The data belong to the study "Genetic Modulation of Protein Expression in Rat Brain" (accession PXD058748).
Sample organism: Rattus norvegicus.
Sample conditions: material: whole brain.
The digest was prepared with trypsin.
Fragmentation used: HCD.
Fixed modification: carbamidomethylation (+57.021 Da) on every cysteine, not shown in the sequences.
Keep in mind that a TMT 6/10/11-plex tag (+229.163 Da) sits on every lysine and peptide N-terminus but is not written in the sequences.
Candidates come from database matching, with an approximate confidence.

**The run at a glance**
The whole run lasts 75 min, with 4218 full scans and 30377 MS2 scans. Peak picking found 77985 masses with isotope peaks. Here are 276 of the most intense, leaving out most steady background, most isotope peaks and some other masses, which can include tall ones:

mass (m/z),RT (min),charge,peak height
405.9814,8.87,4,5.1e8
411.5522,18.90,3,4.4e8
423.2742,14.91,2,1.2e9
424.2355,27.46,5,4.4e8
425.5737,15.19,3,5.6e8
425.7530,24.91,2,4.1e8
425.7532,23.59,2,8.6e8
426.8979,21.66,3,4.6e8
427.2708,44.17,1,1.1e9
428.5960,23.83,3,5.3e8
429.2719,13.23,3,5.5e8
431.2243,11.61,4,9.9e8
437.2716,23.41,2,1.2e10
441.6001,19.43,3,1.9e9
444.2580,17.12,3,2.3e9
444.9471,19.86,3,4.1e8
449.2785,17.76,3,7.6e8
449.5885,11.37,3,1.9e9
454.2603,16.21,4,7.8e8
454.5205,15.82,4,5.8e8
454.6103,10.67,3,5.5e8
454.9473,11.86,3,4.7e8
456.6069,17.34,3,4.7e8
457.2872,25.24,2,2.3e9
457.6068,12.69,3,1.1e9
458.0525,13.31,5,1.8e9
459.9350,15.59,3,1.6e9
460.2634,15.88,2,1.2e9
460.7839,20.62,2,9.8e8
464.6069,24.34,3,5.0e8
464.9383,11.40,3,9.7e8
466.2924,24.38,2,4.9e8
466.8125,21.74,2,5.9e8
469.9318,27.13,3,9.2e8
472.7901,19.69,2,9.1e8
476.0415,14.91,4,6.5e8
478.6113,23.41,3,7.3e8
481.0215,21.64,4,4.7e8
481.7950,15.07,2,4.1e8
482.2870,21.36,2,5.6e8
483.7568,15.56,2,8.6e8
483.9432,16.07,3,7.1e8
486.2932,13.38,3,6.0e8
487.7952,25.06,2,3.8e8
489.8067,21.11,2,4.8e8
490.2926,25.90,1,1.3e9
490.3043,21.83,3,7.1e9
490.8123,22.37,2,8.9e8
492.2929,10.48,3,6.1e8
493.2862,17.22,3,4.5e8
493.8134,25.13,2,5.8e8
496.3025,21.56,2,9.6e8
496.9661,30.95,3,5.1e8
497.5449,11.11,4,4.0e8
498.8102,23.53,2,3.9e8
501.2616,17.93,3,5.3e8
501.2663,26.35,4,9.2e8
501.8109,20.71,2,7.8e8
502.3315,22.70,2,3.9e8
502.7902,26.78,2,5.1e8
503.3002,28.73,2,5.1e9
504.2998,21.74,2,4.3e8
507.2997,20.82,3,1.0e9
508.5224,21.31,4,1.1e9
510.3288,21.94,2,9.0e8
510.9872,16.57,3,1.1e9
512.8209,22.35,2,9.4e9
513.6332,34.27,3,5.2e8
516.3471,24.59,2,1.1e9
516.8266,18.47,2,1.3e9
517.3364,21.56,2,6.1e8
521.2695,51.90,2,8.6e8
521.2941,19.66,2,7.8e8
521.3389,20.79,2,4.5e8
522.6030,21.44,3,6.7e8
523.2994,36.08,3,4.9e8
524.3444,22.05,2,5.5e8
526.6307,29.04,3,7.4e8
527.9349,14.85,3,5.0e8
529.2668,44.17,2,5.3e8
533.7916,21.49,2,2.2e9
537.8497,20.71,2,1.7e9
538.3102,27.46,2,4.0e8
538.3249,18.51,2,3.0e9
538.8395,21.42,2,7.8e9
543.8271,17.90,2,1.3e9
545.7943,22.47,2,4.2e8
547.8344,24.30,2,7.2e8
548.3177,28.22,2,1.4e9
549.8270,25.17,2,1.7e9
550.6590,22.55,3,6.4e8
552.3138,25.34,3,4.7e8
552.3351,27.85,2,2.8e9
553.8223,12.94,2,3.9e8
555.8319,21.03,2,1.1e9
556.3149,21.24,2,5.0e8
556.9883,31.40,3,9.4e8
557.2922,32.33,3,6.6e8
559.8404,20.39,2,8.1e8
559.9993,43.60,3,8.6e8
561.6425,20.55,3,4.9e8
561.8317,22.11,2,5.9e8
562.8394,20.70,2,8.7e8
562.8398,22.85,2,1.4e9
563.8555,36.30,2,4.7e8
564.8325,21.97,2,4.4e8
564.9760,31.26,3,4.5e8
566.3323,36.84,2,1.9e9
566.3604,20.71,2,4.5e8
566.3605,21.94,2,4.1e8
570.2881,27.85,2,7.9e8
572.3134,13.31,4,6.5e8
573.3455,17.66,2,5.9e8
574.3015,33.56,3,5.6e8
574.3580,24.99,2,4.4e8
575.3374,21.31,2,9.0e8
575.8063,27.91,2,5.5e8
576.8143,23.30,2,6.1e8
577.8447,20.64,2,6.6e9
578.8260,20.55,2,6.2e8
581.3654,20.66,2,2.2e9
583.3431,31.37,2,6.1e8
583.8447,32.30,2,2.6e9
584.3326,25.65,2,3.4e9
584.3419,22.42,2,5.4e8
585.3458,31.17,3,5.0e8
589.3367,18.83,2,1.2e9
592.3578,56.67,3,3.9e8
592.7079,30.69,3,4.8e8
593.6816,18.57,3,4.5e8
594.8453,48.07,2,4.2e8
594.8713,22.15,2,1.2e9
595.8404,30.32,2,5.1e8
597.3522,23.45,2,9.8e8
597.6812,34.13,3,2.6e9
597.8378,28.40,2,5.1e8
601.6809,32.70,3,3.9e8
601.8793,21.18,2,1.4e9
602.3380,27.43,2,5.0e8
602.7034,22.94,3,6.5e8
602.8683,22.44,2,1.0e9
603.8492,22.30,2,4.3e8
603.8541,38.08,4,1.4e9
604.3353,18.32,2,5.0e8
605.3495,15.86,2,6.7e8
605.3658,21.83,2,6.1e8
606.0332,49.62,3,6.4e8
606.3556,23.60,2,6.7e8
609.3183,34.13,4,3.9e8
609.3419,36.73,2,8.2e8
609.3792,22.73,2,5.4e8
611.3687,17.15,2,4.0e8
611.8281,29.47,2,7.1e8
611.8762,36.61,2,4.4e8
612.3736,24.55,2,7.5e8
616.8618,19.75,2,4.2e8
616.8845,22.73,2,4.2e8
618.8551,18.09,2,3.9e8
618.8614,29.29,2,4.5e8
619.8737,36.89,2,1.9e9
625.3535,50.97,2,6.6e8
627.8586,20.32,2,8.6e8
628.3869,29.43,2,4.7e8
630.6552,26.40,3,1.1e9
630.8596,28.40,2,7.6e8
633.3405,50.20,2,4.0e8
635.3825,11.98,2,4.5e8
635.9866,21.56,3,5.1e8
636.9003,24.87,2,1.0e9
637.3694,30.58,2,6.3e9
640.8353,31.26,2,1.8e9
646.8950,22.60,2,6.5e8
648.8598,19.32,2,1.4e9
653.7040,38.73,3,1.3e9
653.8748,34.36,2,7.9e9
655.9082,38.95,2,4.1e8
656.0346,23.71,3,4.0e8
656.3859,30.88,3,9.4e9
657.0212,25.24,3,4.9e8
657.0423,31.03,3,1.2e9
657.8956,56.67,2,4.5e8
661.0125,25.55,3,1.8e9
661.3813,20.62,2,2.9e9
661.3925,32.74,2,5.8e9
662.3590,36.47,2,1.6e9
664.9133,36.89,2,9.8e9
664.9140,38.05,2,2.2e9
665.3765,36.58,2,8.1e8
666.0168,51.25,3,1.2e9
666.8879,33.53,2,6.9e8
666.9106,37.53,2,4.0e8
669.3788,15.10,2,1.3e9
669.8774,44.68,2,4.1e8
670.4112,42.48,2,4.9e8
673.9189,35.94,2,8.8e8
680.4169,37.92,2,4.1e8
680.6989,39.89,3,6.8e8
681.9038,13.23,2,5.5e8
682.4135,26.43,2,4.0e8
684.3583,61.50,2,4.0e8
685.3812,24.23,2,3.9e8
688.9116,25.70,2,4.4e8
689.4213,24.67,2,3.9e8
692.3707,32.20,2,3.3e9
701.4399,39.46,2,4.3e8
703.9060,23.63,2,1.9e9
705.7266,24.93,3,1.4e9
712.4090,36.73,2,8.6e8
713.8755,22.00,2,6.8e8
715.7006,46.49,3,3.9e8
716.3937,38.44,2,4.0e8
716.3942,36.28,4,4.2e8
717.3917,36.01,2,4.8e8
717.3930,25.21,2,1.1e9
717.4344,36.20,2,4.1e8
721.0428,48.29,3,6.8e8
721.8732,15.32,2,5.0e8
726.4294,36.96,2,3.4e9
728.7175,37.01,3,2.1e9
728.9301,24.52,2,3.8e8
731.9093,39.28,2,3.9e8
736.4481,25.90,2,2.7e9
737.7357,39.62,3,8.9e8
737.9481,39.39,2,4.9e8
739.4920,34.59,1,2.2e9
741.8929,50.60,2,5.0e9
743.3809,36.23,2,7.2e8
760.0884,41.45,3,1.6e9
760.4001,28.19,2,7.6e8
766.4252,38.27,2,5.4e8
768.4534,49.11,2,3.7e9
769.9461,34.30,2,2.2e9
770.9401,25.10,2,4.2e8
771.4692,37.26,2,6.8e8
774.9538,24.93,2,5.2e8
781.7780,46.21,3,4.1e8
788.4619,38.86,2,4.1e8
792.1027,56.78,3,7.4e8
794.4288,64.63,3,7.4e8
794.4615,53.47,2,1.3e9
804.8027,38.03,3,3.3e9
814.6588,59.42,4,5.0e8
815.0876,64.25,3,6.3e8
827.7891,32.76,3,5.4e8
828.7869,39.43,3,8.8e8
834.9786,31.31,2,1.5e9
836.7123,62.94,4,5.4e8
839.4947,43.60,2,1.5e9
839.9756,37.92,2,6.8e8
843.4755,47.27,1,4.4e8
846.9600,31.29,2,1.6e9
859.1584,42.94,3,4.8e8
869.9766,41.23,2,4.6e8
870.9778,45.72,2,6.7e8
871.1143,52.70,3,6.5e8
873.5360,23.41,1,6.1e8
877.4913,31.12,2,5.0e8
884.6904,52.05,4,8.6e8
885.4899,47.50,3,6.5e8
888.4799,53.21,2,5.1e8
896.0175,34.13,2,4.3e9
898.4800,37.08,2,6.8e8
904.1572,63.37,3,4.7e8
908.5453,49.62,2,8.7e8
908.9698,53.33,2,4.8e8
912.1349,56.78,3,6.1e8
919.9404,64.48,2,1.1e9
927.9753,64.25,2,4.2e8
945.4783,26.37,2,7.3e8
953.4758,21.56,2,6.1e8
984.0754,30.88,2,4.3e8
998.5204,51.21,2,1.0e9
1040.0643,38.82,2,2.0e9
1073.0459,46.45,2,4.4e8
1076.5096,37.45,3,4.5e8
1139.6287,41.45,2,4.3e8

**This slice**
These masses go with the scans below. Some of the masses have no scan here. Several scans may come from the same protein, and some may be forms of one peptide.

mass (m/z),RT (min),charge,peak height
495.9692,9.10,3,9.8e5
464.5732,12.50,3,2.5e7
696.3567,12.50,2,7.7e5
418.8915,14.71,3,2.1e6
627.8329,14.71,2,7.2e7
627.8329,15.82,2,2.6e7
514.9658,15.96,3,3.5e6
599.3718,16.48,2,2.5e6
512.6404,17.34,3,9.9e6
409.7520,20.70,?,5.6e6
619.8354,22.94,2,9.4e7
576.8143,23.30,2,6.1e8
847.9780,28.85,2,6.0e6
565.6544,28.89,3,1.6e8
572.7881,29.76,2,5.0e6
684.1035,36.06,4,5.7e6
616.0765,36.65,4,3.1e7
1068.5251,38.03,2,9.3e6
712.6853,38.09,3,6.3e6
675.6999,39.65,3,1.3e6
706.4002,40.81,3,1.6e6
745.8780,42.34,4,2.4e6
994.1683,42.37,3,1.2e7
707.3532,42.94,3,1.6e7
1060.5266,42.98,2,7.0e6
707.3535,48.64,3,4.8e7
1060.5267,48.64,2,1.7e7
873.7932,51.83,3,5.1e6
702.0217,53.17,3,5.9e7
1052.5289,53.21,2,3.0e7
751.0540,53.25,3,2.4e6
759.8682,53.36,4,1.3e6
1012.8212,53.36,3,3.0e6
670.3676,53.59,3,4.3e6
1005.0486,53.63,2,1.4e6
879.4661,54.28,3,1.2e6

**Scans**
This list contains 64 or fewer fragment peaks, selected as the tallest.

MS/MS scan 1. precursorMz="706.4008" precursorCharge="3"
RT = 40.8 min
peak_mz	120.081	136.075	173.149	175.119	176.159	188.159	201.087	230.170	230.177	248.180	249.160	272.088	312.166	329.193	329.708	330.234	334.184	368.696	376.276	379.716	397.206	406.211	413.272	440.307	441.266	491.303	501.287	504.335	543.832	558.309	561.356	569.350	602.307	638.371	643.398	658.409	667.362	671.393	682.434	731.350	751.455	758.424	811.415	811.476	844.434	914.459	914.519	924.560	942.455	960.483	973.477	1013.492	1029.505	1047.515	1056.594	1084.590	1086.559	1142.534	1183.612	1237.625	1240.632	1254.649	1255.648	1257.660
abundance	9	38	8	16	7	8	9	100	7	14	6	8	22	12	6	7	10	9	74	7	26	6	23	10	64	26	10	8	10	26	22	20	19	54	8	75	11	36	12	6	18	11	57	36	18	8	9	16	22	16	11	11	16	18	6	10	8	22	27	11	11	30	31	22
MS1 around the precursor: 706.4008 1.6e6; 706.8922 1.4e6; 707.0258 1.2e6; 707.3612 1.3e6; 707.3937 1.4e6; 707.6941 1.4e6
Rank 1: AAEGISSDSLLSVPGQK
Confidence: very strong
Matched peaks: 230.170 [whole tag], 329.708 [y4++], 376.276 [y1], 501.287 [b3], 504.335 [y2], 558.309 [b4], 561.356 [y3], 643.398 [a5], 658.409 [y4], 671.393 [b5], 758.424 [b6], 960.483 [b8], 1029.505 [b9-H2O], 1047.515 [b9]

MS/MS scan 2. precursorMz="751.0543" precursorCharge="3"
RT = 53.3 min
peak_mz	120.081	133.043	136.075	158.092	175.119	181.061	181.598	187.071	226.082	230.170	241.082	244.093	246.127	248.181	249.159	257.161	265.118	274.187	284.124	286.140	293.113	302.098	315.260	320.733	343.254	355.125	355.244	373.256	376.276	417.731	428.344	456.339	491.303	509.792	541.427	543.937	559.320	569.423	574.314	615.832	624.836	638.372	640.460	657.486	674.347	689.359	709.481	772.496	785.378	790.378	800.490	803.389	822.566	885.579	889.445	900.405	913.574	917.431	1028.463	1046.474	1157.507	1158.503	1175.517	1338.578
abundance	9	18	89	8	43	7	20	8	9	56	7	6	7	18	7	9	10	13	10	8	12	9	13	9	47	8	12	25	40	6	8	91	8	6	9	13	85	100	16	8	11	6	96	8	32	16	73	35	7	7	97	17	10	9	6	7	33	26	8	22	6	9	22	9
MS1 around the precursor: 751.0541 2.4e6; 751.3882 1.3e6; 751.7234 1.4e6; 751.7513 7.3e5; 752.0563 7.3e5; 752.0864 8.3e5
Rank 1: ILIACLYEENEDGEVVR
Confidence: very strong
Matched peaks: 133.043 [imm(C(cam))], 136.075 [imm(Y)], 158.092 [y1-NH3], 175.119 [y1], 187.071 [internal GE], 226.082 [internal EN-H2O], 230.170 [whole tag], 244.093 [internal EN], 257.161 [y2-NH3], 265.118 [internal YE-CO], 274.187 [y2], 286.140 [internal GEV], 293.113 [internal YE], 302.098 [internal EDG], 315.260 [a1], 343.254 [b1], 355.244 [y3-H2O], 373.256 [y3], 428.344 [a2], 456.339 [b2], 541.427 [a3], 559.320 [y5], 569.423 [b3], 640.460 [b4], 674.347 [y6], 772.496 [a5], 785.378 [y7-H2O], 800.490 [b5], 803.389 [y7], 885.579 [a6], 900.405 [y8-NH3], 913.574 [b6], 917.431 [y8], 1028.463 [y9-H2O], 1046.474 [y9], 1157.507 [y10-H2O], 1175.517 [y10], 1338.578 [y11]

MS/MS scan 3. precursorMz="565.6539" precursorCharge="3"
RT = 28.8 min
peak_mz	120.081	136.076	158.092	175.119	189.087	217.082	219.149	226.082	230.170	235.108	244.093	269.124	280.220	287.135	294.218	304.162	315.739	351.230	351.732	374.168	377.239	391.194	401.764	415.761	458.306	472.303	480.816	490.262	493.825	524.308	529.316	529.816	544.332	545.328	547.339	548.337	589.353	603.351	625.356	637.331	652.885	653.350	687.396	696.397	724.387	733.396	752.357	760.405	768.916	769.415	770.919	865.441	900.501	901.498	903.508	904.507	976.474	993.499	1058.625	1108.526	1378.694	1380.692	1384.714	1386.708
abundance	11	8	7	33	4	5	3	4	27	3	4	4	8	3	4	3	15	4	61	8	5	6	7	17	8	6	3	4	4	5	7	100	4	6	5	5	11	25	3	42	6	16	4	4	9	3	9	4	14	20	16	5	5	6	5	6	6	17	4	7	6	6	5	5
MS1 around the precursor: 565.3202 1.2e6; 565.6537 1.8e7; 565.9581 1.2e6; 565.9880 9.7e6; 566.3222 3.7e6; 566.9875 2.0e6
Rank 1: KDQLDFVSER
Confidence: very strong
Matched peaks: 120.081 [imm(F)], 158.092 [y1-NH3], 175.119 [y1], 189.087 [internal SE-CO], 217.082 [internal SE], 230.170 [whole tag], 244.093 [internal DQ], 287.135 [y2-NH3], 294.218 [b1++], 304.162 [y2], 351.732 [b2++], 374.168 [y3-NH3], 391.194 [y3], 415.761 [b3++], 472.303 [b4++], 490.262 [y4], 529.816 [b5++], 603.351 [b6++], 637.331 [y5], 652.885 [b7++], 687.396 [b8-H2O++], 696.397 [b8++], 752.357 [y6], 865.441 [y7], 976.474 [y8-NH3], 993.499 [y8], 1058.625 [b5], 1108.526 [y9]

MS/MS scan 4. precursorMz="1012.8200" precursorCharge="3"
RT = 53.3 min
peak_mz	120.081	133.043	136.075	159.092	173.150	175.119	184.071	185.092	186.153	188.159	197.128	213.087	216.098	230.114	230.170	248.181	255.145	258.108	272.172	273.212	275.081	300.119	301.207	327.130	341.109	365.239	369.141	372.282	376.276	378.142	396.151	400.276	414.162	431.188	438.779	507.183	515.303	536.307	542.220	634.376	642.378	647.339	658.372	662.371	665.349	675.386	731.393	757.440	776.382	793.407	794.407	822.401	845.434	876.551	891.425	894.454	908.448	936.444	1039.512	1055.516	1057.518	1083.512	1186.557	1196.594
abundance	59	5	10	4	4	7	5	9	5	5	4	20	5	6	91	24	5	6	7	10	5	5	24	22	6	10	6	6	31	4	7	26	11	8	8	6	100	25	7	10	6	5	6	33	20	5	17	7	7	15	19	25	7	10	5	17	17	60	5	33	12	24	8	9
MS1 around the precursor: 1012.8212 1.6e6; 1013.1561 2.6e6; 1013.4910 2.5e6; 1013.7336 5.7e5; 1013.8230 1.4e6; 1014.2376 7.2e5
Rank 1: AVDFCNFIPDNSQLEYTQECK
Confidence: very strong
Matched peaks: 120.081 [imm(F)], 133.043 [imm(C(cam))], 136.075 [imm(Y)], 185.092 [internal PD-CO], 213.087 [internal PD], 216.098 [internal SQ], 230.114 [internal TQ], 230.170 [whole tag], 258.108 [internal QE], 273.212 [a1], 275.081 [internal CN], 301.207 [b1], 327.130 [internal PDN], 372.282 [a2], 376.276 [y1], 400.276 [b2], 414.162 [internal PDNS], 515.303 [b3], 536.307 [y2], 542.220 [internal PDNSQ], 634.376 [a4], 647.339 [y3-H2O], 662.371 [b4], 665.349 [y3], 776.382 [y4-NH3], 793.407 [y4], 794.407 [a5], 822.401 [b5], 894.454 [y5], 908.448 [a6], 936.444 [b6], 1039.512 [y6-H2O], 1055.516 [a7], 1057.518 [y6], 1083.512 [b7], 1186.557 [y7], 1196.594 [b8]

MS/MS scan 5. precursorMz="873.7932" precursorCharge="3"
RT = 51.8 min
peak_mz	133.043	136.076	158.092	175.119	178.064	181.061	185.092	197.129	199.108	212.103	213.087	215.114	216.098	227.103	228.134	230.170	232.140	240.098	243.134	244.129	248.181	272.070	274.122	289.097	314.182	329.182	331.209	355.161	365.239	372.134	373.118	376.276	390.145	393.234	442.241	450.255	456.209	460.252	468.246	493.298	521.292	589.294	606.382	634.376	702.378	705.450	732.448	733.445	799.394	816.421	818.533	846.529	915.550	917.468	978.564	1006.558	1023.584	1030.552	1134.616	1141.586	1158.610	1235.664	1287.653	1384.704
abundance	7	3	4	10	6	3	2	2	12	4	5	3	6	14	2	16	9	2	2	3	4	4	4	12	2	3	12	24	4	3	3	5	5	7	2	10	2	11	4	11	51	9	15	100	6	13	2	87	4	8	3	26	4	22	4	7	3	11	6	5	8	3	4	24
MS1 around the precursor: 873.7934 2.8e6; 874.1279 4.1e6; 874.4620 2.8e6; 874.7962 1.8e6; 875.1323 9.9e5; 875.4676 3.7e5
Rank 1: YGALVICQTPEQITNLEEVGR
Confidence: very strong
Matched peaks: 133.043 [imm(C(cam))], 136.076 [imm(Y)], 158.092 [y1-NH3], 175.119 [y1], 199.108 [internal TP], 215.114 [y2-NH3], 216.098 [internal TN], 227.103 [internal PE], 228.134 [internal NL], 230.170 [whole tag], 232.140 [y2], 243.134 [internal LE], 274.122 [internal IC], 289.097 [internal CQ], 314.182 [y3-NH3], 329.182 [internal ITN], 331.209 [y3], 355.161 [internal PEQ], 365.239 [a1], 372.134 [internal CQT-H2O], 390.145 [internal CQT], 393.234 [b1], 442.241 [y4-H2O], 450.255 [b2], 456.209 [internal QTPE], 460.252 [y4], 468.246 [internal PEQI], 493.298 [a3], 521.292 [b3], 589.294 [y5], 606.382 [a4], 634.376 [b4], 702.378 [y6], 705.450 [a5], 733.445 [b5], 799.394 [y7-NH3], 816.421 [y7], 818.533 [a6], 846.529 [b6], 917.468 [y8], 978.564 [a7], 1006.558 [b7], 1030.552 [y9], 1134.616 [b8], 1141.586 [y10-NH3], 1158.610 [y10], 1235.664 [b9], 1287.653 [y11], 1384.704 [y12]

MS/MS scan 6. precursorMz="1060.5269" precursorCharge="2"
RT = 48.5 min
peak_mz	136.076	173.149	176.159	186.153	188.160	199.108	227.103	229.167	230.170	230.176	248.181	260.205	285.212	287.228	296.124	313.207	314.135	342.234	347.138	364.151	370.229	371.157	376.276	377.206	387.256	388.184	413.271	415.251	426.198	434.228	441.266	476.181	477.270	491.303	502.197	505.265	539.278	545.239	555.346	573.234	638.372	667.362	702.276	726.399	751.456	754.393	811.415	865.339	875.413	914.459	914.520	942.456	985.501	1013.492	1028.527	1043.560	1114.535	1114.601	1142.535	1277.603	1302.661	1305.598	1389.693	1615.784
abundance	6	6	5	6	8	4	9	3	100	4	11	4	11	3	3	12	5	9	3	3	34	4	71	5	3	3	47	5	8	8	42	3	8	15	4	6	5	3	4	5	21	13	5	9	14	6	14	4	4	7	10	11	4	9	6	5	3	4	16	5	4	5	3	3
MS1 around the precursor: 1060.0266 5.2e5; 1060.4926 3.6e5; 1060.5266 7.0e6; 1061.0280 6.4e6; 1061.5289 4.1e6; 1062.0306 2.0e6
Rank 1: M[+15.9949]GAPESGMAEYLFDK
Confidence: very strong
Matched peaks: 136.076 [imm(Y)], 230.170 [whole tag], 296.124 [internal PES-H2O], 314.135 [internal PES], 347.138 [internal SGMA], 364.151 [internal AEY], 370.229 [b2-CH4SO], 371.157 [internal PESG], 376.276 [y1], 377.206 [b1], 434.228 [b2], 441.266 [b3-CH4SO], 477.270 [a3], 491.303 [y2], 502.197 [internal PESGM], 505.265 [b3], 573.234 [internal PESGMA], 638.372 [y3], 667.362 [b5-CH4SO], 751.456 [y4], 754.393 [b6-CH4SO], 811.415 [b7-CH4SO], 875.413 [b7], 914.520 [y5], 942.456 [b8-CH4SO], 1013.492 [b9-CH4SO], 1028.527 [parent-CH4SO++], 1043.560 [y6], 1114.601 [y7], 1142.535 [b10-CH4SO], 1302.661 [y9], 1305.598 [b11-CH4SO], 1389.693 [y10], 1615.784 [y12]

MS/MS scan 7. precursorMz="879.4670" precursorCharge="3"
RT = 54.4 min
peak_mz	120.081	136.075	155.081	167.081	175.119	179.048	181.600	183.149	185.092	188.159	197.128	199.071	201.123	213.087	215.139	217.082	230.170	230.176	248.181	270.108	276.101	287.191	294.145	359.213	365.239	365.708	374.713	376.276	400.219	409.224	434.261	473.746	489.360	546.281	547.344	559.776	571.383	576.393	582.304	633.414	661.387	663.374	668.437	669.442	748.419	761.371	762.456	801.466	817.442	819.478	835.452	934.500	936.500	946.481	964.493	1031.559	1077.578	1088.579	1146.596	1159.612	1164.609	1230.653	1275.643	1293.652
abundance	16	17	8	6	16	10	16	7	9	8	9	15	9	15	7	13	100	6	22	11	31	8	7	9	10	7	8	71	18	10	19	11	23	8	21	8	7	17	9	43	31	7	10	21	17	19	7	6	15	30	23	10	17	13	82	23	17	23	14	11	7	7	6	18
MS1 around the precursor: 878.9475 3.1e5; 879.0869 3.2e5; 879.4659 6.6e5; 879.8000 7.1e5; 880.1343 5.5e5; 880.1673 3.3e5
Rank 1: GFLNSSELSELAAGPDGEGSLK
Confidence: very strong
Matched peaks: 120.081 [imm(F)], 155.081 [internal GP], 185.092 [internal PD-CO], 199.071 [internal SE-H2O], 201.123 [internal LS], 213.087 [internal PD], 217.082 [internal SE], 230.170 [whole tag], 270.108 [internal GPD], 287.191 [b1], 376.276 [y1], 434.261 [b2], 489.360 [y2], 547.344 [b3], 576.393 [y3], 633.414 [y4], 661.387 [b4], 748.419 [b5], 762.456 [y5], 801.466 [y6-H2O], 817.442 [b6-H2O], 819.478 [y6], 835.452 [b6], 934.500 [y7], 936.500 [a7], 946.481 [b7-H2O], 964.493 [b7], 1031.559 [y8], 1077.578 [b8], 1088.579 [y9], 1146.596 [b9-H2O], 1159.612 [y10], 1164.609 [b9], 1230.653 [y11], 1275.643 [b10-H2O], 1293.652 [b10]

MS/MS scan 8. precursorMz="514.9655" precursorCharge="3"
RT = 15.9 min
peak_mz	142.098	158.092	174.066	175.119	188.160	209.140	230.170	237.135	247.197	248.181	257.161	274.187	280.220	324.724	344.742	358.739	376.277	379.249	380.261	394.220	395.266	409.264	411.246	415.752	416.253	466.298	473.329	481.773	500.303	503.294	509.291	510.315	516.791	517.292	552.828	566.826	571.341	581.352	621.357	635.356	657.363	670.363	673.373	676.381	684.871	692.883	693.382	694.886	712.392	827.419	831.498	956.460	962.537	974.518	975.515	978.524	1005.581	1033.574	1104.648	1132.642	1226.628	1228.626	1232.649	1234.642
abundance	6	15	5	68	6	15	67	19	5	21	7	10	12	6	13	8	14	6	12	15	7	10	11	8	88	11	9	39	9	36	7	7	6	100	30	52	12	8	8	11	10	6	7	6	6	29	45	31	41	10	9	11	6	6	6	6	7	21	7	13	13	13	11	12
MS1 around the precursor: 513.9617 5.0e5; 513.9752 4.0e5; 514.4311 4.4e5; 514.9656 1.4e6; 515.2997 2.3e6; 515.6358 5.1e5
Rank 1: KEDMAVHVR
Confidence: very strong
Matched peaks: 158.092 [y1-NH3], 175.119 [y1], 209.140 [internal VH-CO], 230.170 [whole tag], 237.135 [internal VH], 257.161 [y2-NH3], 274.187 [y2], 358.739 [b2++], 394.220 [y3-NH3], 411.246 [y3], 416.253 [b3++], 481.773 [b4++], 509.291 [parent-NH3+++], 510.315 [y4], 517.292 [b5++], 566.826 [b6++], 581.352 [y5], 635.356 [b7++], 676.381 [b8-NH3++], 712.392 [y6], 827.419 [y7], 831.498 [b3], 956.460 [y8], 962.537 [b4], 1005.581 [a5], 1033.574 [b5], 1104.648 [a6], 1132.642 [b6]

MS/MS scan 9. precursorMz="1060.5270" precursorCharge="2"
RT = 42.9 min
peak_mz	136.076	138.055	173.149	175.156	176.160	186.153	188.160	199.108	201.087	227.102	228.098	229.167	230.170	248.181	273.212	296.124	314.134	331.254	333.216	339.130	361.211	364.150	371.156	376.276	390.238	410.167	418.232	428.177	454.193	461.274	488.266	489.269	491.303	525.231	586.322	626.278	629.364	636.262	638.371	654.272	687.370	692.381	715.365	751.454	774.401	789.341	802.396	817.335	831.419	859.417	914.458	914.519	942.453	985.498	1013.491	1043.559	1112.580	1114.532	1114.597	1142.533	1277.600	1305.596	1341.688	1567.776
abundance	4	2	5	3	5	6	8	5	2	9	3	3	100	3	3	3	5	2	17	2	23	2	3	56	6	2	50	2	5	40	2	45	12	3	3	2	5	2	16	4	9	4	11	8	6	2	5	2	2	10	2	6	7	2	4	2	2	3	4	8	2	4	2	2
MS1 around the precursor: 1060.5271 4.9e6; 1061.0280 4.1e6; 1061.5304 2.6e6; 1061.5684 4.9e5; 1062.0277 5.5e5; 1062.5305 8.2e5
The same precursor as scan 6, but 6 min earlier. A modification may sit on another residue here, which would move the fragments between the two sites. Shared peaks include scan 6's y1, y2, y3, y4, y5, y6 and y7.
Rank 1: MGAPESGM[+15.9949]AEYLFDK
Confidence: very strong
Matched peaks: 136.076 [imm(Y)], 199.108 [internal PE-CO], 201.087 [internal AE], 227.102 [internal PE], 230.170 [whole tag], 296.124 [internal PES-H2O], 314.134 [internal PES], 333.216 [a1], 361.211 [b1], 364.150 [internal AEY], 371.156 [internal PESG], 376.276 [y1], 390.238 [a2], 418.232 [b2], 461.274 [a3], 489.269 [b3], 491.303 [y2], 586.322 [b4], 638.371 [y3], 687.370 [a5], 715.365 [b5], 751.454 [y4], 774.401 [a6], 802.396 [b6], 831.419 [a7], 859.417 [b7], 914.519 [y5], 942.453 [b8-CH4SO], 1013.491 [b9-CH4SO], 1043.559 [y6], 1114.597 [y7], 1142.533 [b10-CH4SO], 1305.596 [b11-CH4SO], 1341.688 [y10-CH4SO], 1567.776 [y12-CH4SO]

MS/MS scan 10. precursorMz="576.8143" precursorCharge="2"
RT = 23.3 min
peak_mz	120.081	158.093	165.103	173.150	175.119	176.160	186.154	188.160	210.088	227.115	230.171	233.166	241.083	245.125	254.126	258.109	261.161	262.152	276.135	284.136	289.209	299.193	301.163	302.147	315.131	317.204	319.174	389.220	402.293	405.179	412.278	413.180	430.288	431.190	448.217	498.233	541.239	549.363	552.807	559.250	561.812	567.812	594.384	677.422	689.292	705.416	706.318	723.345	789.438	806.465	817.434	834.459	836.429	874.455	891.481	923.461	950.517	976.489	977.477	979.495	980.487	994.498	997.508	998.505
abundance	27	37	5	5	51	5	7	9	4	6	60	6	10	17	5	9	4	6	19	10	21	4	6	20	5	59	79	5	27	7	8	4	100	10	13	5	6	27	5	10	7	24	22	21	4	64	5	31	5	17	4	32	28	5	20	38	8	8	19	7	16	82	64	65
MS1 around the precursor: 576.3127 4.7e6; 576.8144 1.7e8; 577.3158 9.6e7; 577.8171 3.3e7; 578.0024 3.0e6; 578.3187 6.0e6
Rank 1: SLFQEGSR
Confidence: very strong
Matched peaks: 120.081 [imm(F)], 158.093 [y1-NH3], 175.119 [y1], 230.171 [whole tag], 233.166 [internal LF-CO], 245.125 [y2-NH3], 258.109 [internal QE], 261.161 [internal LF], 262.152 [y2], 276.135 [internal FQ], 289.209 [a1], 301.163 [y3-H2O], 302.147 [y3-NH3], 315.131 [internal QEG], 317.204 [b1], 319.174 [y3], 389.220 [internal LFQ], 402.293 [a2], 405.179 [internal FQE], 412.278 [b2-H2O], 430.288 [b2], 431.190 [y4-NH3], 448.217 [y4], 549.363 [a3], 559.250 [y5-NH3], 567.812 [parent-H2O++], 677.422 [a4], 705.416 [b4], 706.318 [y6-NH3], 723.345 [y6], 806.465 [a5], 817.434 [b5-NH3], 834.459 [b5], 836.429 [y7], 874.455 [b6-NH3], 891.481 [b6]

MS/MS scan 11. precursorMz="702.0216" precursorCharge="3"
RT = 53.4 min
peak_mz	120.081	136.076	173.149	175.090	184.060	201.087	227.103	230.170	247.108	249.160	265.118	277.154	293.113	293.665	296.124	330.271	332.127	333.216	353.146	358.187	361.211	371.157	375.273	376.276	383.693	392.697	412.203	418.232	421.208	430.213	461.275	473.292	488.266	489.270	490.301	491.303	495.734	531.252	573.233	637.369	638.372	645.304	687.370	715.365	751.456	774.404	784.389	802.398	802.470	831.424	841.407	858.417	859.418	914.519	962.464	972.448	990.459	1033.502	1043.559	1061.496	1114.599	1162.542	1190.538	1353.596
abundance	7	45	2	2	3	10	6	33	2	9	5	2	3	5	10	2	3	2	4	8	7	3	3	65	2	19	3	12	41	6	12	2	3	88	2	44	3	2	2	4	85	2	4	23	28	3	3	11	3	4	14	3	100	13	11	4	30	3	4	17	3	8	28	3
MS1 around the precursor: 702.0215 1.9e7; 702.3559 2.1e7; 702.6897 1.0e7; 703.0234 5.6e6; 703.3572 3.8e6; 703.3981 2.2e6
Relative to scan 6, the neutral mass is about 16.00 Da lighter. Recurring here: scan 6's y1, y2, y3, y4, y5, y6 and y7. Shifted by that mass: scan 6's b1 to 361.211, b2 to 418.232, b3 to 489.270, b7 to 859.418.
Rank 1: MGAPESGMAEYLFDK
Confidence: very strong
Matched peaks: 120.081 [imm(F)], 136.076 [imm(Y)], 201.087 [internal AE], 227.103 [internal PE], 230.170 [whole tag], 249.160 [internal YL-CO], 265.118 [internal EY-CO], 277.154 [internal YL], 293.113 [internal EY], 332.127 [internal MAE], 333.216 [a1], 361.211 [b1], 371.157 [internal PESG], 376.276 [y1], 418.232 [b2], 461.275 [a3], 473.292 [y2-H2O], 489.270 [b3], 491.303 [y2], 573.233 [internal PESGMA], 638.372 [y3], 687.370 [a5], 715.365 [b5], 751.456 [y4], 774.404 [a6], 784.389 [b6-H2O], 802.398 [b6], 831.424 [a7], 841.407 [b7-H2O], 859.418 [b7], 914.519 [y5], 962.464 [a8], 972.448 [b8-H2O], 990.459 [b8], 1033.502 [a9], 1043.559 [y6], 1061.496 [b9], 1114.599 [y7], 1162.542 [a10], 1190.538 [b10], 1353.596 [b11]

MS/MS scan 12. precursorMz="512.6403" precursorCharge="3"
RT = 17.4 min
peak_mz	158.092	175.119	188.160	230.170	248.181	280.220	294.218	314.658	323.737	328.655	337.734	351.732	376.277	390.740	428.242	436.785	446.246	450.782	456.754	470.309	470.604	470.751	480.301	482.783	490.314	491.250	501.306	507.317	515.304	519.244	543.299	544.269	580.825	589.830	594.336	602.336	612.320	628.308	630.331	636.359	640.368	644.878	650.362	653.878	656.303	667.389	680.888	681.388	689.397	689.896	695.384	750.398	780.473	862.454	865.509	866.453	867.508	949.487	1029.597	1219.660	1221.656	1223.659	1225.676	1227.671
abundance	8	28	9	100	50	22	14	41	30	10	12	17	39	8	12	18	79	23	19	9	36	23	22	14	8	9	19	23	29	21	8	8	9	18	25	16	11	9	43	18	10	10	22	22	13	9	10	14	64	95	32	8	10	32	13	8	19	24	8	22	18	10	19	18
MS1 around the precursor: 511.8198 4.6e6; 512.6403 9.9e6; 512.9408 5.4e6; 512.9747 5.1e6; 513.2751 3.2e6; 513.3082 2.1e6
Rank 1: KSPEEMK
Confidence: moderate
Matched peaks: 230.170 [whole tag], 294.218 [b1++], 337.734 [b2++], 376.277 [y1], 450.782 [b4++], 507.317 [y2], 515.304 [b5++], 580.825 [b6++], 636.359 [y3], 862.454 [y5], 949.487 [y6], 1029.597 [b5]

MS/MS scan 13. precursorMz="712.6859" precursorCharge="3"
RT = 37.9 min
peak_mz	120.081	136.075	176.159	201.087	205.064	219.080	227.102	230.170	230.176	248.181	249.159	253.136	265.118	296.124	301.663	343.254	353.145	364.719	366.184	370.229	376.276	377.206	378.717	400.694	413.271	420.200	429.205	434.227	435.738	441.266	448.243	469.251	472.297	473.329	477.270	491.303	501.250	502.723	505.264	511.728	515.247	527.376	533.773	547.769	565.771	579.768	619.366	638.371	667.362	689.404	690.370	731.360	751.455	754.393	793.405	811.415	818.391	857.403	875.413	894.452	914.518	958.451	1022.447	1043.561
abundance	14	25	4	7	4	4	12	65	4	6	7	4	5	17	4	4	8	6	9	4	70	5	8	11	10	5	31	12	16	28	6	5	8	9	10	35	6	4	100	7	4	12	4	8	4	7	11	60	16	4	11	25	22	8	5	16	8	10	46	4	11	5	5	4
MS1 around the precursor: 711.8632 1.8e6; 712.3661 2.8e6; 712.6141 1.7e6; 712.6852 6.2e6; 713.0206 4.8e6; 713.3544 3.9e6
Against scan 9, the neutral mass is about 16.00 Da heavier. The peaks in common include scan 9's y1, y2, y3, y4, y5 and y6. Shifted by that mass: that scan's b1 to 377.206, b2 to 434.227, b3 to 505.264, b5 to 731.360, b6 to 818.391.
Rank 1: M[+15.9949]GAPESGM[+15.9949]AEYLFDK
Confidence: very strong
Matched peaks: 120.081 [imm(F)], 136.075 [imm(Y)], 201.087 [internal AE], 205.064 [internal GM[+15.9949]], 219.080 [internal M[+15.9949]A], 227.102 [internal PE], 230.170 [whole tag], 370.229 [b2-CH4SO], 376.276 [y1], 377.206 [b1], 434.227 [b2], 441.266 [b3-CH4SO], 477.270 [a3], 491.303 [y2], 505.264 [b3], 638.371 [y3], 667.362 [b5-CH4SO], 731.360 [b5], 751.455 [y4], 754.393 [b6-CH4SO], 811.415 [b7-CH4SO], 818.391 [b6], 857.403 [b7-H2O], 875.413 [b7], 914.518 [y5], 958.451 [b8-CH4SO], 1022.447 [b8], 1043.561 [y6]

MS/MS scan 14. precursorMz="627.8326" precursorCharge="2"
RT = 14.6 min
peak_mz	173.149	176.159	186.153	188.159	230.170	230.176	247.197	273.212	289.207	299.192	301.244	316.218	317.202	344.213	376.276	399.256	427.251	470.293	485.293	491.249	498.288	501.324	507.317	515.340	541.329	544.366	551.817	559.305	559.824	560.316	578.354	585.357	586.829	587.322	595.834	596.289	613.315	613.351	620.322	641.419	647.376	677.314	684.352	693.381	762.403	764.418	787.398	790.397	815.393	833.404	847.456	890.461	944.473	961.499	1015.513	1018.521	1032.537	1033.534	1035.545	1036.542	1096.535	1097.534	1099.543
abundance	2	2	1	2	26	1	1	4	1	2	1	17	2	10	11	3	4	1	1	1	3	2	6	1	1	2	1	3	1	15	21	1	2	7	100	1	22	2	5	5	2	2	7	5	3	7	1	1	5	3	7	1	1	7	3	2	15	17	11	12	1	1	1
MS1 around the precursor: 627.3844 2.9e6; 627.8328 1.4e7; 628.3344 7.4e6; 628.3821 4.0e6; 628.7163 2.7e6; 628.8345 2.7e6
Rank 1: NM[+15.9949]ADAMK
Confidence: very strong
Matched peaks: 230.170 [whole tag], 316.218 [a1], 344.213 [b1], 376.276 [y1], 427.251 [b2-CH4SO], 491.249 [b2], 498.288 [b3-CH4SO], 507.317 [y2], 578.354 [y3], 595.834 [parent-CH4SO++], 613.315 [b4-CH4SO], 677.314 [b4], 684.352 [b5-CH4SO], 693.381 [y4], 764.418 [y5], 815.393 [b6-CH4SO], 847.456 [y6-CH4SO]

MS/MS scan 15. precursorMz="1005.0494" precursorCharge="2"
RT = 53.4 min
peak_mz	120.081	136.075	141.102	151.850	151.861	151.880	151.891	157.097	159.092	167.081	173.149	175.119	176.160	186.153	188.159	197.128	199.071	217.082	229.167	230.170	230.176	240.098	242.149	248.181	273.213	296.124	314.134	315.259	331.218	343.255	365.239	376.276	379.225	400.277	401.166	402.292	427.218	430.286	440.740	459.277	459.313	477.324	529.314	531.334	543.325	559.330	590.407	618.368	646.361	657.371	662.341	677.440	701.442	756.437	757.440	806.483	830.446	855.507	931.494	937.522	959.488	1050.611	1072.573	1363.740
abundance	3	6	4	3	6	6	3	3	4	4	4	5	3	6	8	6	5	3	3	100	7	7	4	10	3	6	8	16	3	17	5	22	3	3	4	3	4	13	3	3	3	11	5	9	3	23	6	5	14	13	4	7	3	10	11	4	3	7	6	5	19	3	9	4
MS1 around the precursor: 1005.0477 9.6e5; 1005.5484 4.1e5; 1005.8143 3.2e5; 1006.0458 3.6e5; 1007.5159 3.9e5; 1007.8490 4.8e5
Rank 1: ISESPSEIMESLTK
Confidence: very strong
Matched peaks: 230.170 [whole tag], 296.124 [internal ESP-H2O], 314.134 [internal ESP], 315.259 [a1], 343.255 [b1], 376.276 [y1], 401.166 [internal SESP], 402.292 [a2], 427.218 [internal PSEI], 430.286 [b2], 459.313 [y2-H2O], 477.324 [y2], 531.334 [a3], 559.330 [b3], 590.407 [y3], 618.368 [a4], 646.361 [b4], 677.440 [y4], 806.483 [y5], 830.446 [b6], 931.494 [a7], 937.522 [y6], 959.488 [b7], 1050.611 [y7], 1072.573 [b8], 1363.740 [y10]

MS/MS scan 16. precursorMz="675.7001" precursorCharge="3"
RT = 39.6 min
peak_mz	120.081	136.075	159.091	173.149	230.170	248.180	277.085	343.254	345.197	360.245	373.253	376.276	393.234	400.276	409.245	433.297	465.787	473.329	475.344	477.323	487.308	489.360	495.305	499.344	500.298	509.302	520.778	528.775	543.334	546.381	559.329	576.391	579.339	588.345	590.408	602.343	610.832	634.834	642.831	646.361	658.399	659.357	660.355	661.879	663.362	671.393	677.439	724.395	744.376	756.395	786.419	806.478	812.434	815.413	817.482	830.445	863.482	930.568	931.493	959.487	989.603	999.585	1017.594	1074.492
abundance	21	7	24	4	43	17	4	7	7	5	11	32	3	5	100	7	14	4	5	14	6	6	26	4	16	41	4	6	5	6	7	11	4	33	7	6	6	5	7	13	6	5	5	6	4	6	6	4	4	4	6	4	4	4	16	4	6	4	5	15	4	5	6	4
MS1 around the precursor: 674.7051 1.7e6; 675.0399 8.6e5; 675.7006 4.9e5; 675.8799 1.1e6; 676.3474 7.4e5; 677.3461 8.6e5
Compared with scan 15, the neutral mass is about 15.99 Da heavier. Recurring here: scan 15's b4, b6, b7, y1, y2, y3, y4 and y5.
Rank 1: ISESPSEIM[+15.9949]ESLTK
Confidence: very strong
Matched peaks: 230.170 [whole tag], 343.254 [b1], 376.276 [y1], 477.323 [y2], 559.329 [b3], 590.408 [y3], 646.361 [b4], 677.439 [y4], 806.478 [y5], 812.434 [b6-H2O], 830.445 [b6], 931.493 [a7], 959.487 [b7]

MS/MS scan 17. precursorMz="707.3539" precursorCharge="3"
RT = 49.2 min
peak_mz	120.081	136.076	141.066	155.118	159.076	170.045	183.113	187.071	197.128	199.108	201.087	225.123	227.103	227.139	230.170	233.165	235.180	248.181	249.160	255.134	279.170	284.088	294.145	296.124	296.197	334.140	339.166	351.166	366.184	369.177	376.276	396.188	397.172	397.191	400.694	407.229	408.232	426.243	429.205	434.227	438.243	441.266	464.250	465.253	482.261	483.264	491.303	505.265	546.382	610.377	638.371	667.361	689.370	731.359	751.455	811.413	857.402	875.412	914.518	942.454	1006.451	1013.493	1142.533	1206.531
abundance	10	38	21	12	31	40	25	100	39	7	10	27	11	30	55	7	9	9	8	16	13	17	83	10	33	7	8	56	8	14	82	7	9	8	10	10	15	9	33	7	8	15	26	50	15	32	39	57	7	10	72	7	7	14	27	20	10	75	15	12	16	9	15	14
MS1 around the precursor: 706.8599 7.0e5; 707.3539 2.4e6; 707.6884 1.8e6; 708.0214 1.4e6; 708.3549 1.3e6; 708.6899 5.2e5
Same neutral mass as scan 9, in a different charge state, but 6 min later. A modification may sit on another residue here, which would move the fragments between the two sites. The peaks in common include scan 9's y1, y2, y3, y4 and y5.
Rank 1: M[+15.9949]GAPESGMAEYLFDK
Confidence: very strong
Matched peaks: 120.081 [imm(F)], 136.076 [imm(Y)], 230.170 [whole tag], 376.276 [y1], 434.227 [b2], 441.266 [b3-CH4SO], 491.303 [y2], 505.265 [b3], 638.371 [y3], 667.361 [b5-CH4SO], 731.359 [b5], 751.455 [y4], 811.413 [b7-CH4SO], 857.402 [b7-H2O], 875.412 [b7], 914.518 [y5], 942.454 [b8-CH4SO], 1006.451 [b8], 1013.493 [b9-CH4SO], 1142.533 [b10-CH4SO], 1206.531 [b10]

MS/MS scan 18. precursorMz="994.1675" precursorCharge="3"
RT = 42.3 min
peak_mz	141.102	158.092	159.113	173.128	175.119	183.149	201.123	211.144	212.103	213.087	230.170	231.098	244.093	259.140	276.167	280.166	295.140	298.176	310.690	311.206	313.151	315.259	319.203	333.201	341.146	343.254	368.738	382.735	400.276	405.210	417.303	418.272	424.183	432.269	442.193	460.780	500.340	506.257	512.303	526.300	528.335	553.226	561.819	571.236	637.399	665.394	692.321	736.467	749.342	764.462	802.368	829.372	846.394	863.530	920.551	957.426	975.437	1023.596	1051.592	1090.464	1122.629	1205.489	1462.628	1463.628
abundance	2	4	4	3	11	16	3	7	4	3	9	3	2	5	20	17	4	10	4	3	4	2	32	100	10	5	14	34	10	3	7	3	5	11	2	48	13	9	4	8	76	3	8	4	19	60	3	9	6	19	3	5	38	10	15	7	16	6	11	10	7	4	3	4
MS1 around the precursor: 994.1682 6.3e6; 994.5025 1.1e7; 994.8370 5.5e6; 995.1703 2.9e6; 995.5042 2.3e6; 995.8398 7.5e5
Rank 1: LGQHVVGMAPLSVGSLDDEPGGETETR
Confidence: very strong
Matched peaks: 158.092 [y1-NH3], 173.128 [internal LS-CO], 175.119 [y1], 183.149 [internal PL-CO], 201.123 [internal LS], 211.144 [internal PL], 212.103 [internal PGG], 213.087 [internal ET-H2O], 230.170 [whole tag], 231.098 [internal ET], 244.093 [internal GGE], 259.140 [y2-NH3], 276.167 [y2], 280.166 [internal PLS-H2O], 298.176 [internal PLS], 315.259 [a1], 333.201 [b4++], 341.146 [internal EPGG], 343.254 [b1], 382.735 [b5++], 400.276 [b2], 405.210 [y3], 432.269 [b6++], 442.193 [internal PGGET], 460.780 [b7++], 500.340 [a3], 506.257 [y4], 526.300 [b8++], 528.335 [b3], 561.819 [b9++], 571.236 [internal PGGETE], 637.399 [a4], 665.394 [b4], 692.321 [y6], 736.467 [a5], 749.342 [y7], 764.462 [b5], 829.372 [y8-NH3], 846.394 [y8], 863.530 [b6], 920.551 [b7], 957.426 [y9-H2O], 975.437 [y9], 1023.596 [a8], 1051.592 [b8], 1090.464 [y10], 1122.629 [b9], 1205.489 [y11], 1462.628 [y14], 1463.628 [y14 13C]

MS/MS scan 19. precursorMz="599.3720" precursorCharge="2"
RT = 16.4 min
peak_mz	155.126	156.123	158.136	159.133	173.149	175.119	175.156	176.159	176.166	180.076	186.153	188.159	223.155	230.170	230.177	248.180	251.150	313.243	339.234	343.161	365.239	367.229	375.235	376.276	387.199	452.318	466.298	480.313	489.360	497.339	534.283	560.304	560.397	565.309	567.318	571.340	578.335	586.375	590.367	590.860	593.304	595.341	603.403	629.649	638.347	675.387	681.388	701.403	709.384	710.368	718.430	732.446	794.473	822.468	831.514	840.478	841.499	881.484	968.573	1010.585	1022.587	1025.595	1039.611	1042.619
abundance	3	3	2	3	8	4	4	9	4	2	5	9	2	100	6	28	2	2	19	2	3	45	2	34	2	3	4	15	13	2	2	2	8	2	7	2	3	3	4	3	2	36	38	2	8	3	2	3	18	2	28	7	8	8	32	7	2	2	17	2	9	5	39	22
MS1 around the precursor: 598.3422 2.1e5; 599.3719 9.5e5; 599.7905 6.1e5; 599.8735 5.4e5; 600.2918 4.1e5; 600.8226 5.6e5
Rank 1: HVGDALK
Confidence: very strong
Matched peaks: 230.170 [whole tag], 339.234 [a1], 343.161 [internal VGDA], 367.229 [b1], 376.276 [y1], 466.298 [b2], 489.360 [y2], 560.397 [y3], 590.367 [parent-H2O++], 590.860 [parent-NH3++], 638.347 [b4], 681.388 [a5], 709.384 [b5], 732.446 [y5], 794.473 [a6], 822.468 [b6], 831.514 [y6]

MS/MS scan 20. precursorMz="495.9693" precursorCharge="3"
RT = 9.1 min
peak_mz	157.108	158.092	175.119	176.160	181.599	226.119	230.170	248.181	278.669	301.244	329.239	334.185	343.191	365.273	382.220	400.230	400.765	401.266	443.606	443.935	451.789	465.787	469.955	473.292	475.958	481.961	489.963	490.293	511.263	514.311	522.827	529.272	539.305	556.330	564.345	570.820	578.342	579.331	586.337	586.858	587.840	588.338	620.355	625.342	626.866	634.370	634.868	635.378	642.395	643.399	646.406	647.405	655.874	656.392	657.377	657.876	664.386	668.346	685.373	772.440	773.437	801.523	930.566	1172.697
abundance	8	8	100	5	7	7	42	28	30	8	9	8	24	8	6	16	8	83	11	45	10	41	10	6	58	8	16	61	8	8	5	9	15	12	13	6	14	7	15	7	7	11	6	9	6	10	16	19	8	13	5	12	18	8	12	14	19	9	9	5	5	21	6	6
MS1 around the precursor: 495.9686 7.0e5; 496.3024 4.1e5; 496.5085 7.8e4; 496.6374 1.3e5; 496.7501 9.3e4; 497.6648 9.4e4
Rank 1: VKDEPQRR
Confidence: very strong
Matched peaks: 157.108 [y1-H2O], 158.092 [y1-NH3], 175.119 [y1], 226.119 [internal PQ], 230.170 [whole tag], 278.669 [y4++], 301.244 [a1], 329.239 [b1], 334.185 [y5-H2O++], 343.191 [y5++], 382.220 [internal PQR], 401.266 [b3++], 465.787 [b4++], 473.292 [internal KD], 489.963 [parent-H2O+++], 490.293 [parent-NH3+++], 511.263 [internal EPQR], 514.311 [b5++], 539.305 [y4-NH3], 556.330 [y4], 570.820 [y7-NH3++], 578.342 [b6++], 579.331 [y7++], 656.392 [b7++], 668.346 [y5-NH3], 685.373 [y5], 801.523 [b3], 930.566 [b4]

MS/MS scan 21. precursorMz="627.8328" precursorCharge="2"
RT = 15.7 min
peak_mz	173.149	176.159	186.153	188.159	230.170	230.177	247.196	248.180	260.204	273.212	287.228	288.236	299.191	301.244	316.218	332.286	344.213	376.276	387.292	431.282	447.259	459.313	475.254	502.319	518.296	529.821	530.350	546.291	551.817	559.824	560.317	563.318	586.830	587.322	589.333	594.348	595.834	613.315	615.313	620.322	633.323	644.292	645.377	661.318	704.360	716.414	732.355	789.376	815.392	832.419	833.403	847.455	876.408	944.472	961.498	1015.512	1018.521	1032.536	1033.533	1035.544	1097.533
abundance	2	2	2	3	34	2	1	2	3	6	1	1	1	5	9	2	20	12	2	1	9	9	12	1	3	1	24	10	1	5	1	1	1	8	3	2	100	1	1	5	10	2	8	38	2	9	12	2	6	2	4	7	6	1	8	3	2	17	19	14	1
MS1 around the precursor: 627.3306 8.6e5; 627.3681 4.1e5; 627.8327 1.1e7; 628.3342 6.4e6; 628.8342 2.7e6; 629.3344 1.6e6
Rank 1: NMADAM[+15.9949]K
Confidence: very strong
Matched peaks: 230.170 [whole tag], 316.218 [a1], 344.213 [b1], 376.276 [y1], 447.259 [a2], 459.313 [y2-CH4SO], 475.254 [b2], 518.296 [a3], 530.350 [y3-CH4SO], 546.291 [b3], 594.348 [y3], 595.834 [parent-CH4SO++], 633.323 [a4], 644.292 [b4-NH3], 645.377 [y4-CH4SO], 661.318 [b4], 704.360 [a5], 716.414 [y5-CH4SO], 732.355 [b5], 815.392 [b6-CH4SO], 847.455 [y6-CH4SO]

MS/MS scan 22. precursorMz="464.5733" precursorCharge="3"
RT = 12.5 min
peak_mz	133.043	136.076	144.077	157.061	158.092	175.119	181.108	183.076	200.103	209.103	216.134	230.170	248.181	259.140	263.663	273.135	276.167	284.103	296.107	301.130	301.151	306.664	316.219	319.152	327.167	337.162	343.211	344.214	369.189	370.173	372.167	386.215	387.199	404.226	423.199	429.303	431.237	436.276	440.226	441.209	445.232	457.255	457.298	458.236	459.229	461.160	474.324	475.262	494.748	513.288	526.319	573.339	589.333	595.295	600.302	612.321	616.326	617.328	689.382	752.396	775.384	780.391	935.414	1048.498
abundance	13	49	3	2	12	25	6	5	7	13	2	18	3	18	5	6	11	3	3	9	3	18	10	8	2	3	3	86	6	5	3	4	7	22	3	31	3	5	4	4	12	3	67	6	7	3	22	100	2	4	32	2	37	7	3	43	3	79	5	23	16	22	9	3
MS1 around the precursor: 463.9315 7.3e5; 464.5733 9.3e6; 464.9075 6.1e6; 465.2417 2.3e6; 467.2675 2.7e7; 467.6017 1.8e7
Rank 1: NLCYHAQTR
Confidence: very strong
Matched peaks: 133.043 [imm(C(cam))], 136.076 [imm(Y)], 158.092 [y1-NH3], 175.119 [y1], 181.108 [internal HA-CO], 200.103 [internal AQ], 209.103 [internal HA], 230.170 [whole tag], 259.140 [y2-NH3], 273.135 [internal YH-CO], 276.167 [y2], 301.130 [internal YH], 301.151 [internal AQT], 306.664 [y5++], 316.219 [a1], 337.162 [internal HAQ], 344.214 [b1], 372.167 [internal YHA], 386.215 [y3-H2O], 387.199 [y3-NH3], 404.226 [y3], 429.303 [a2], 457.255 [y4-H2O], 457.298 [b2], 458.236 [y4-NH3], 459.229 [b5++], 461.160 [internal CYH], 475.262 [y4], 494.748 [b6++], 589.333 [a3], 595.295 [y5-NH3], 600.302 [b3-NH3], 612.321 [y5], 617.328 [b3], 752.396 [a4], 775.384 [y6], 780.391 [b4], 935.414 [y7], 1048.498 [y8]

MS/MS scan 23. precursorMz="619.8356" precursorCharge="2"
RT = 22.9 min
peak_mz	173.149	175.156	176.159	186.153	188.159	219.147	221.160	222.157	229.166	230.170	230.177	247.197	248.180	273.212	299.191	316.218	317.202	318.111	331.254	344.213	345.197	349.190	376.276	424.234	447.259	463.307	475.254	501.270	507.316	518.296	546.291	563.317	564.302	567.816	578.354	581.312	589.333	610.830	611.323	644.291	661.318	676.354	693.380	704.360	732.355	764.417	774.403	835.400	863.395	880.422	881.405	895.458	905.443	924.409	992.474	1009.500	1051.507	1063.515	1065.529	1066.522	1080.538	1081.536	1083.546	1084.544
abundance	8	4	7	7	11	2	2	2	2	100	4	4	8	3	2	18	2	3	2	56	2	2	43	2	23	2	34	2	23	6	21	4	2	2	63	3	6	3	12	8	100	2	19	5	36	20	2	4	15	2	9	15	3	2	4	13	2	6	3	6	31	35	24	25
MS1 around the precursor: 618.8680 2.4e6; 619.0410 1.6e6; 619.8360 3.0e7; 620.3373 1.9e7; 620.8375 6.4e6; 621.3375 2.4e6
Relative to scan 14, the neutral mass is about 15.99 Da lighter. The peaks in common include that scan's b1, y1, y2, y3, y4 and y5. Moved by the same mass: scan 14's b2 to 475.254, b4 to 661.318.
Rank 1: NMADAMK
Confidence: very strong
Matched peaks: 230.170 [whole tag], 316.218 [a1], 318.111 [internal MAD], 344.213 [b1], 376.276 [y1], 447.259 [a2], 475.254 [b2], 507.316 [y2], 518.296 [a3], 546.291 [b3], 578.354 [y3], 610.830 [parent-H2O++], 611.323 [parent-NH3++], 644.291 [b4-NH3], 661.318 [b4], 676.354 [y4-NH3], 693.380 [y4], 704.360 [a5], 732.355 [b5], 764.417 [y5], 835.400 [a6], 863.395 [b6], 895.458 [y6]

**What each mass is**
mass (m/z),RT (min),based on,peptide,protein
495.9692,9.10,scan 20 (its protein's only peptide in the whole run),VKDEPQRR,Hmgn2 (rests on one peptide)
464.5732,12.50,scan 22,NLCYHAQTR,Huwe1
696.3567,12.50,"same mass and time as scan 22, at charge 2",NLCYHAQTR,Huwe1
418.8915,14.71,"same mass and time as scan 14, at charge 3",NM[+15.9949]ADAMK,Acly
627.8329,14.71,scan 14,NM[+15.9949]ADAMK,Acly
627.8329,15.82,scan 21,NMADAM[+15.9949]K,Acly
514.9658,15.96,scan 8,KEDMAVHVR,Huwe1
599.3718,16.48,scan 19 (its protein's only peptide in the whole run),HVGDALK,Trpm3 (or a close relative) (rests on one peptide)
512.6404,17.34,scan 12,KSPEEMK (uncertain),"Huwe1 (or a close relative), if the peptide is right"
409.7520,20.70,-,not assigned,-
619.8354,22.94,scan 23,NMADAMK,Acly
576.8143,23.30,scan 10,SLFQEGSR,Slc32a1
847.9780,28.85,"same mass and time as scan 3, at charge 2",KDQLDFVSER,Dmxl2
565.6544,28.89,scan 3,KDQLDFVSER,Dmxl2
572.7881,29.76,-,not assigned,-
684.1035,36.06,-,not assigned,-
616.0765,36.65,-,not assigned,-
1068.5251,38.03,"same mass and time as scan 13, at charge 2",M[+15.9949]GAPESGM[+15.9949]AEYLFDK,Fth1
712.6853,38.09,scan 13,M[+15.9949]GAPESGM[+15.9949]AEYLFDK,Fth1
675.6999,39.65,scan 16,ISESPSEIM[+15.9949]ESLTK,Huwe1
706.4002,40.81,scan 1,AAEGISSDSLLSVPGQK,Dmxl2
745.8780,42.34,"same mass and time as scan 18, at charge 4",LGQHVVGMAPLSVGSLDDEPGGETETR,Tsfm
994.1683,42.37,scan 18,LGQHVVGMAPLSVGSLDDEPGGETETR,Tsfm
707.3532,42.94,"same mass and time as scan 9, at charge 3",MGAPESGM[+15.9949]AEYLFDK,Fth1
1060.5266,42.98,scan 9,MGAPESGM[+15.9949]AEYLFDK,Fth1
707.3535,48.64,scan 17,M[+15.9949]GAPESGMAEYLFDK,Fth1
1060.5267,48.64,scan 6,M[+15.9949]GAPESGMAEYLFDK,Fth1
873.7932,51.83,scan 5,YGALVICQTPEQITNLEEVGR,Tsfm
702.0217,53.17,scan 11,MGAPESGMAEYLFDK,Fth1
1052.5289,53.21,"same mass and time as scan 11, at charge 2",MGAPESGMAEYLFDK,Fth1
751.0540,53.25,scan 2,ILIACLYEENEDGEVVR,Slc32a1
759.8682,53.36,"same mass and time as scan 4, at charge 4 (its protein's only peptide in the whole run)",AVDFCNFIPDNSQLEYTQECK,Rmc1 (rests on one peptide)
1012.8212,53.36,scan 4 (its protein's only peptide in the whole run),AVDFCNFIPDNSQLEYTQECK,Rmc1 (rests on one peptide)
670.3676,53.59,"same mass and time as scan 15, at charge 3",ISESPSEIMESLTK,Huwe1
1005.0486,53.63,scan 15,ISESPSEIMESLTK,Huwe1
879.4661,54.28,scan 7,GFLNSSELSELAAGPDGEGSLK,Tsfm

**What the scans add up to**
- Scans 1 and 3: 2 peptides of Dmx-like 2 (Dmxl2, F1M3W5). These scans cover residues 926-942 and 1922-1931 of its 3056 residues.
- Scans 2 and 10: 2 peptides of Vesicular inhibitory amino acid transporter (Slc32a1, O35458). These scans cover residues 165-181 and 408-415 of its 525 residues.
- Scans 5, 7 and 18: 3 peptides of Elongation factor Ts, mitochondrial (Tsfm, Q9QYU2). These scans cover residues 161-182, 233-253 and 255-281 of its 324 residues.
- Scans 8, 15, 16 and 22: 3 peptides of E3 ubiquitin-protein ligase HUWE1 (Huwe1, P51593). These scans cover residues 232-245, 3288-3296 and 4094-4102 of its 4454 residues. Scan 12 may belong here too.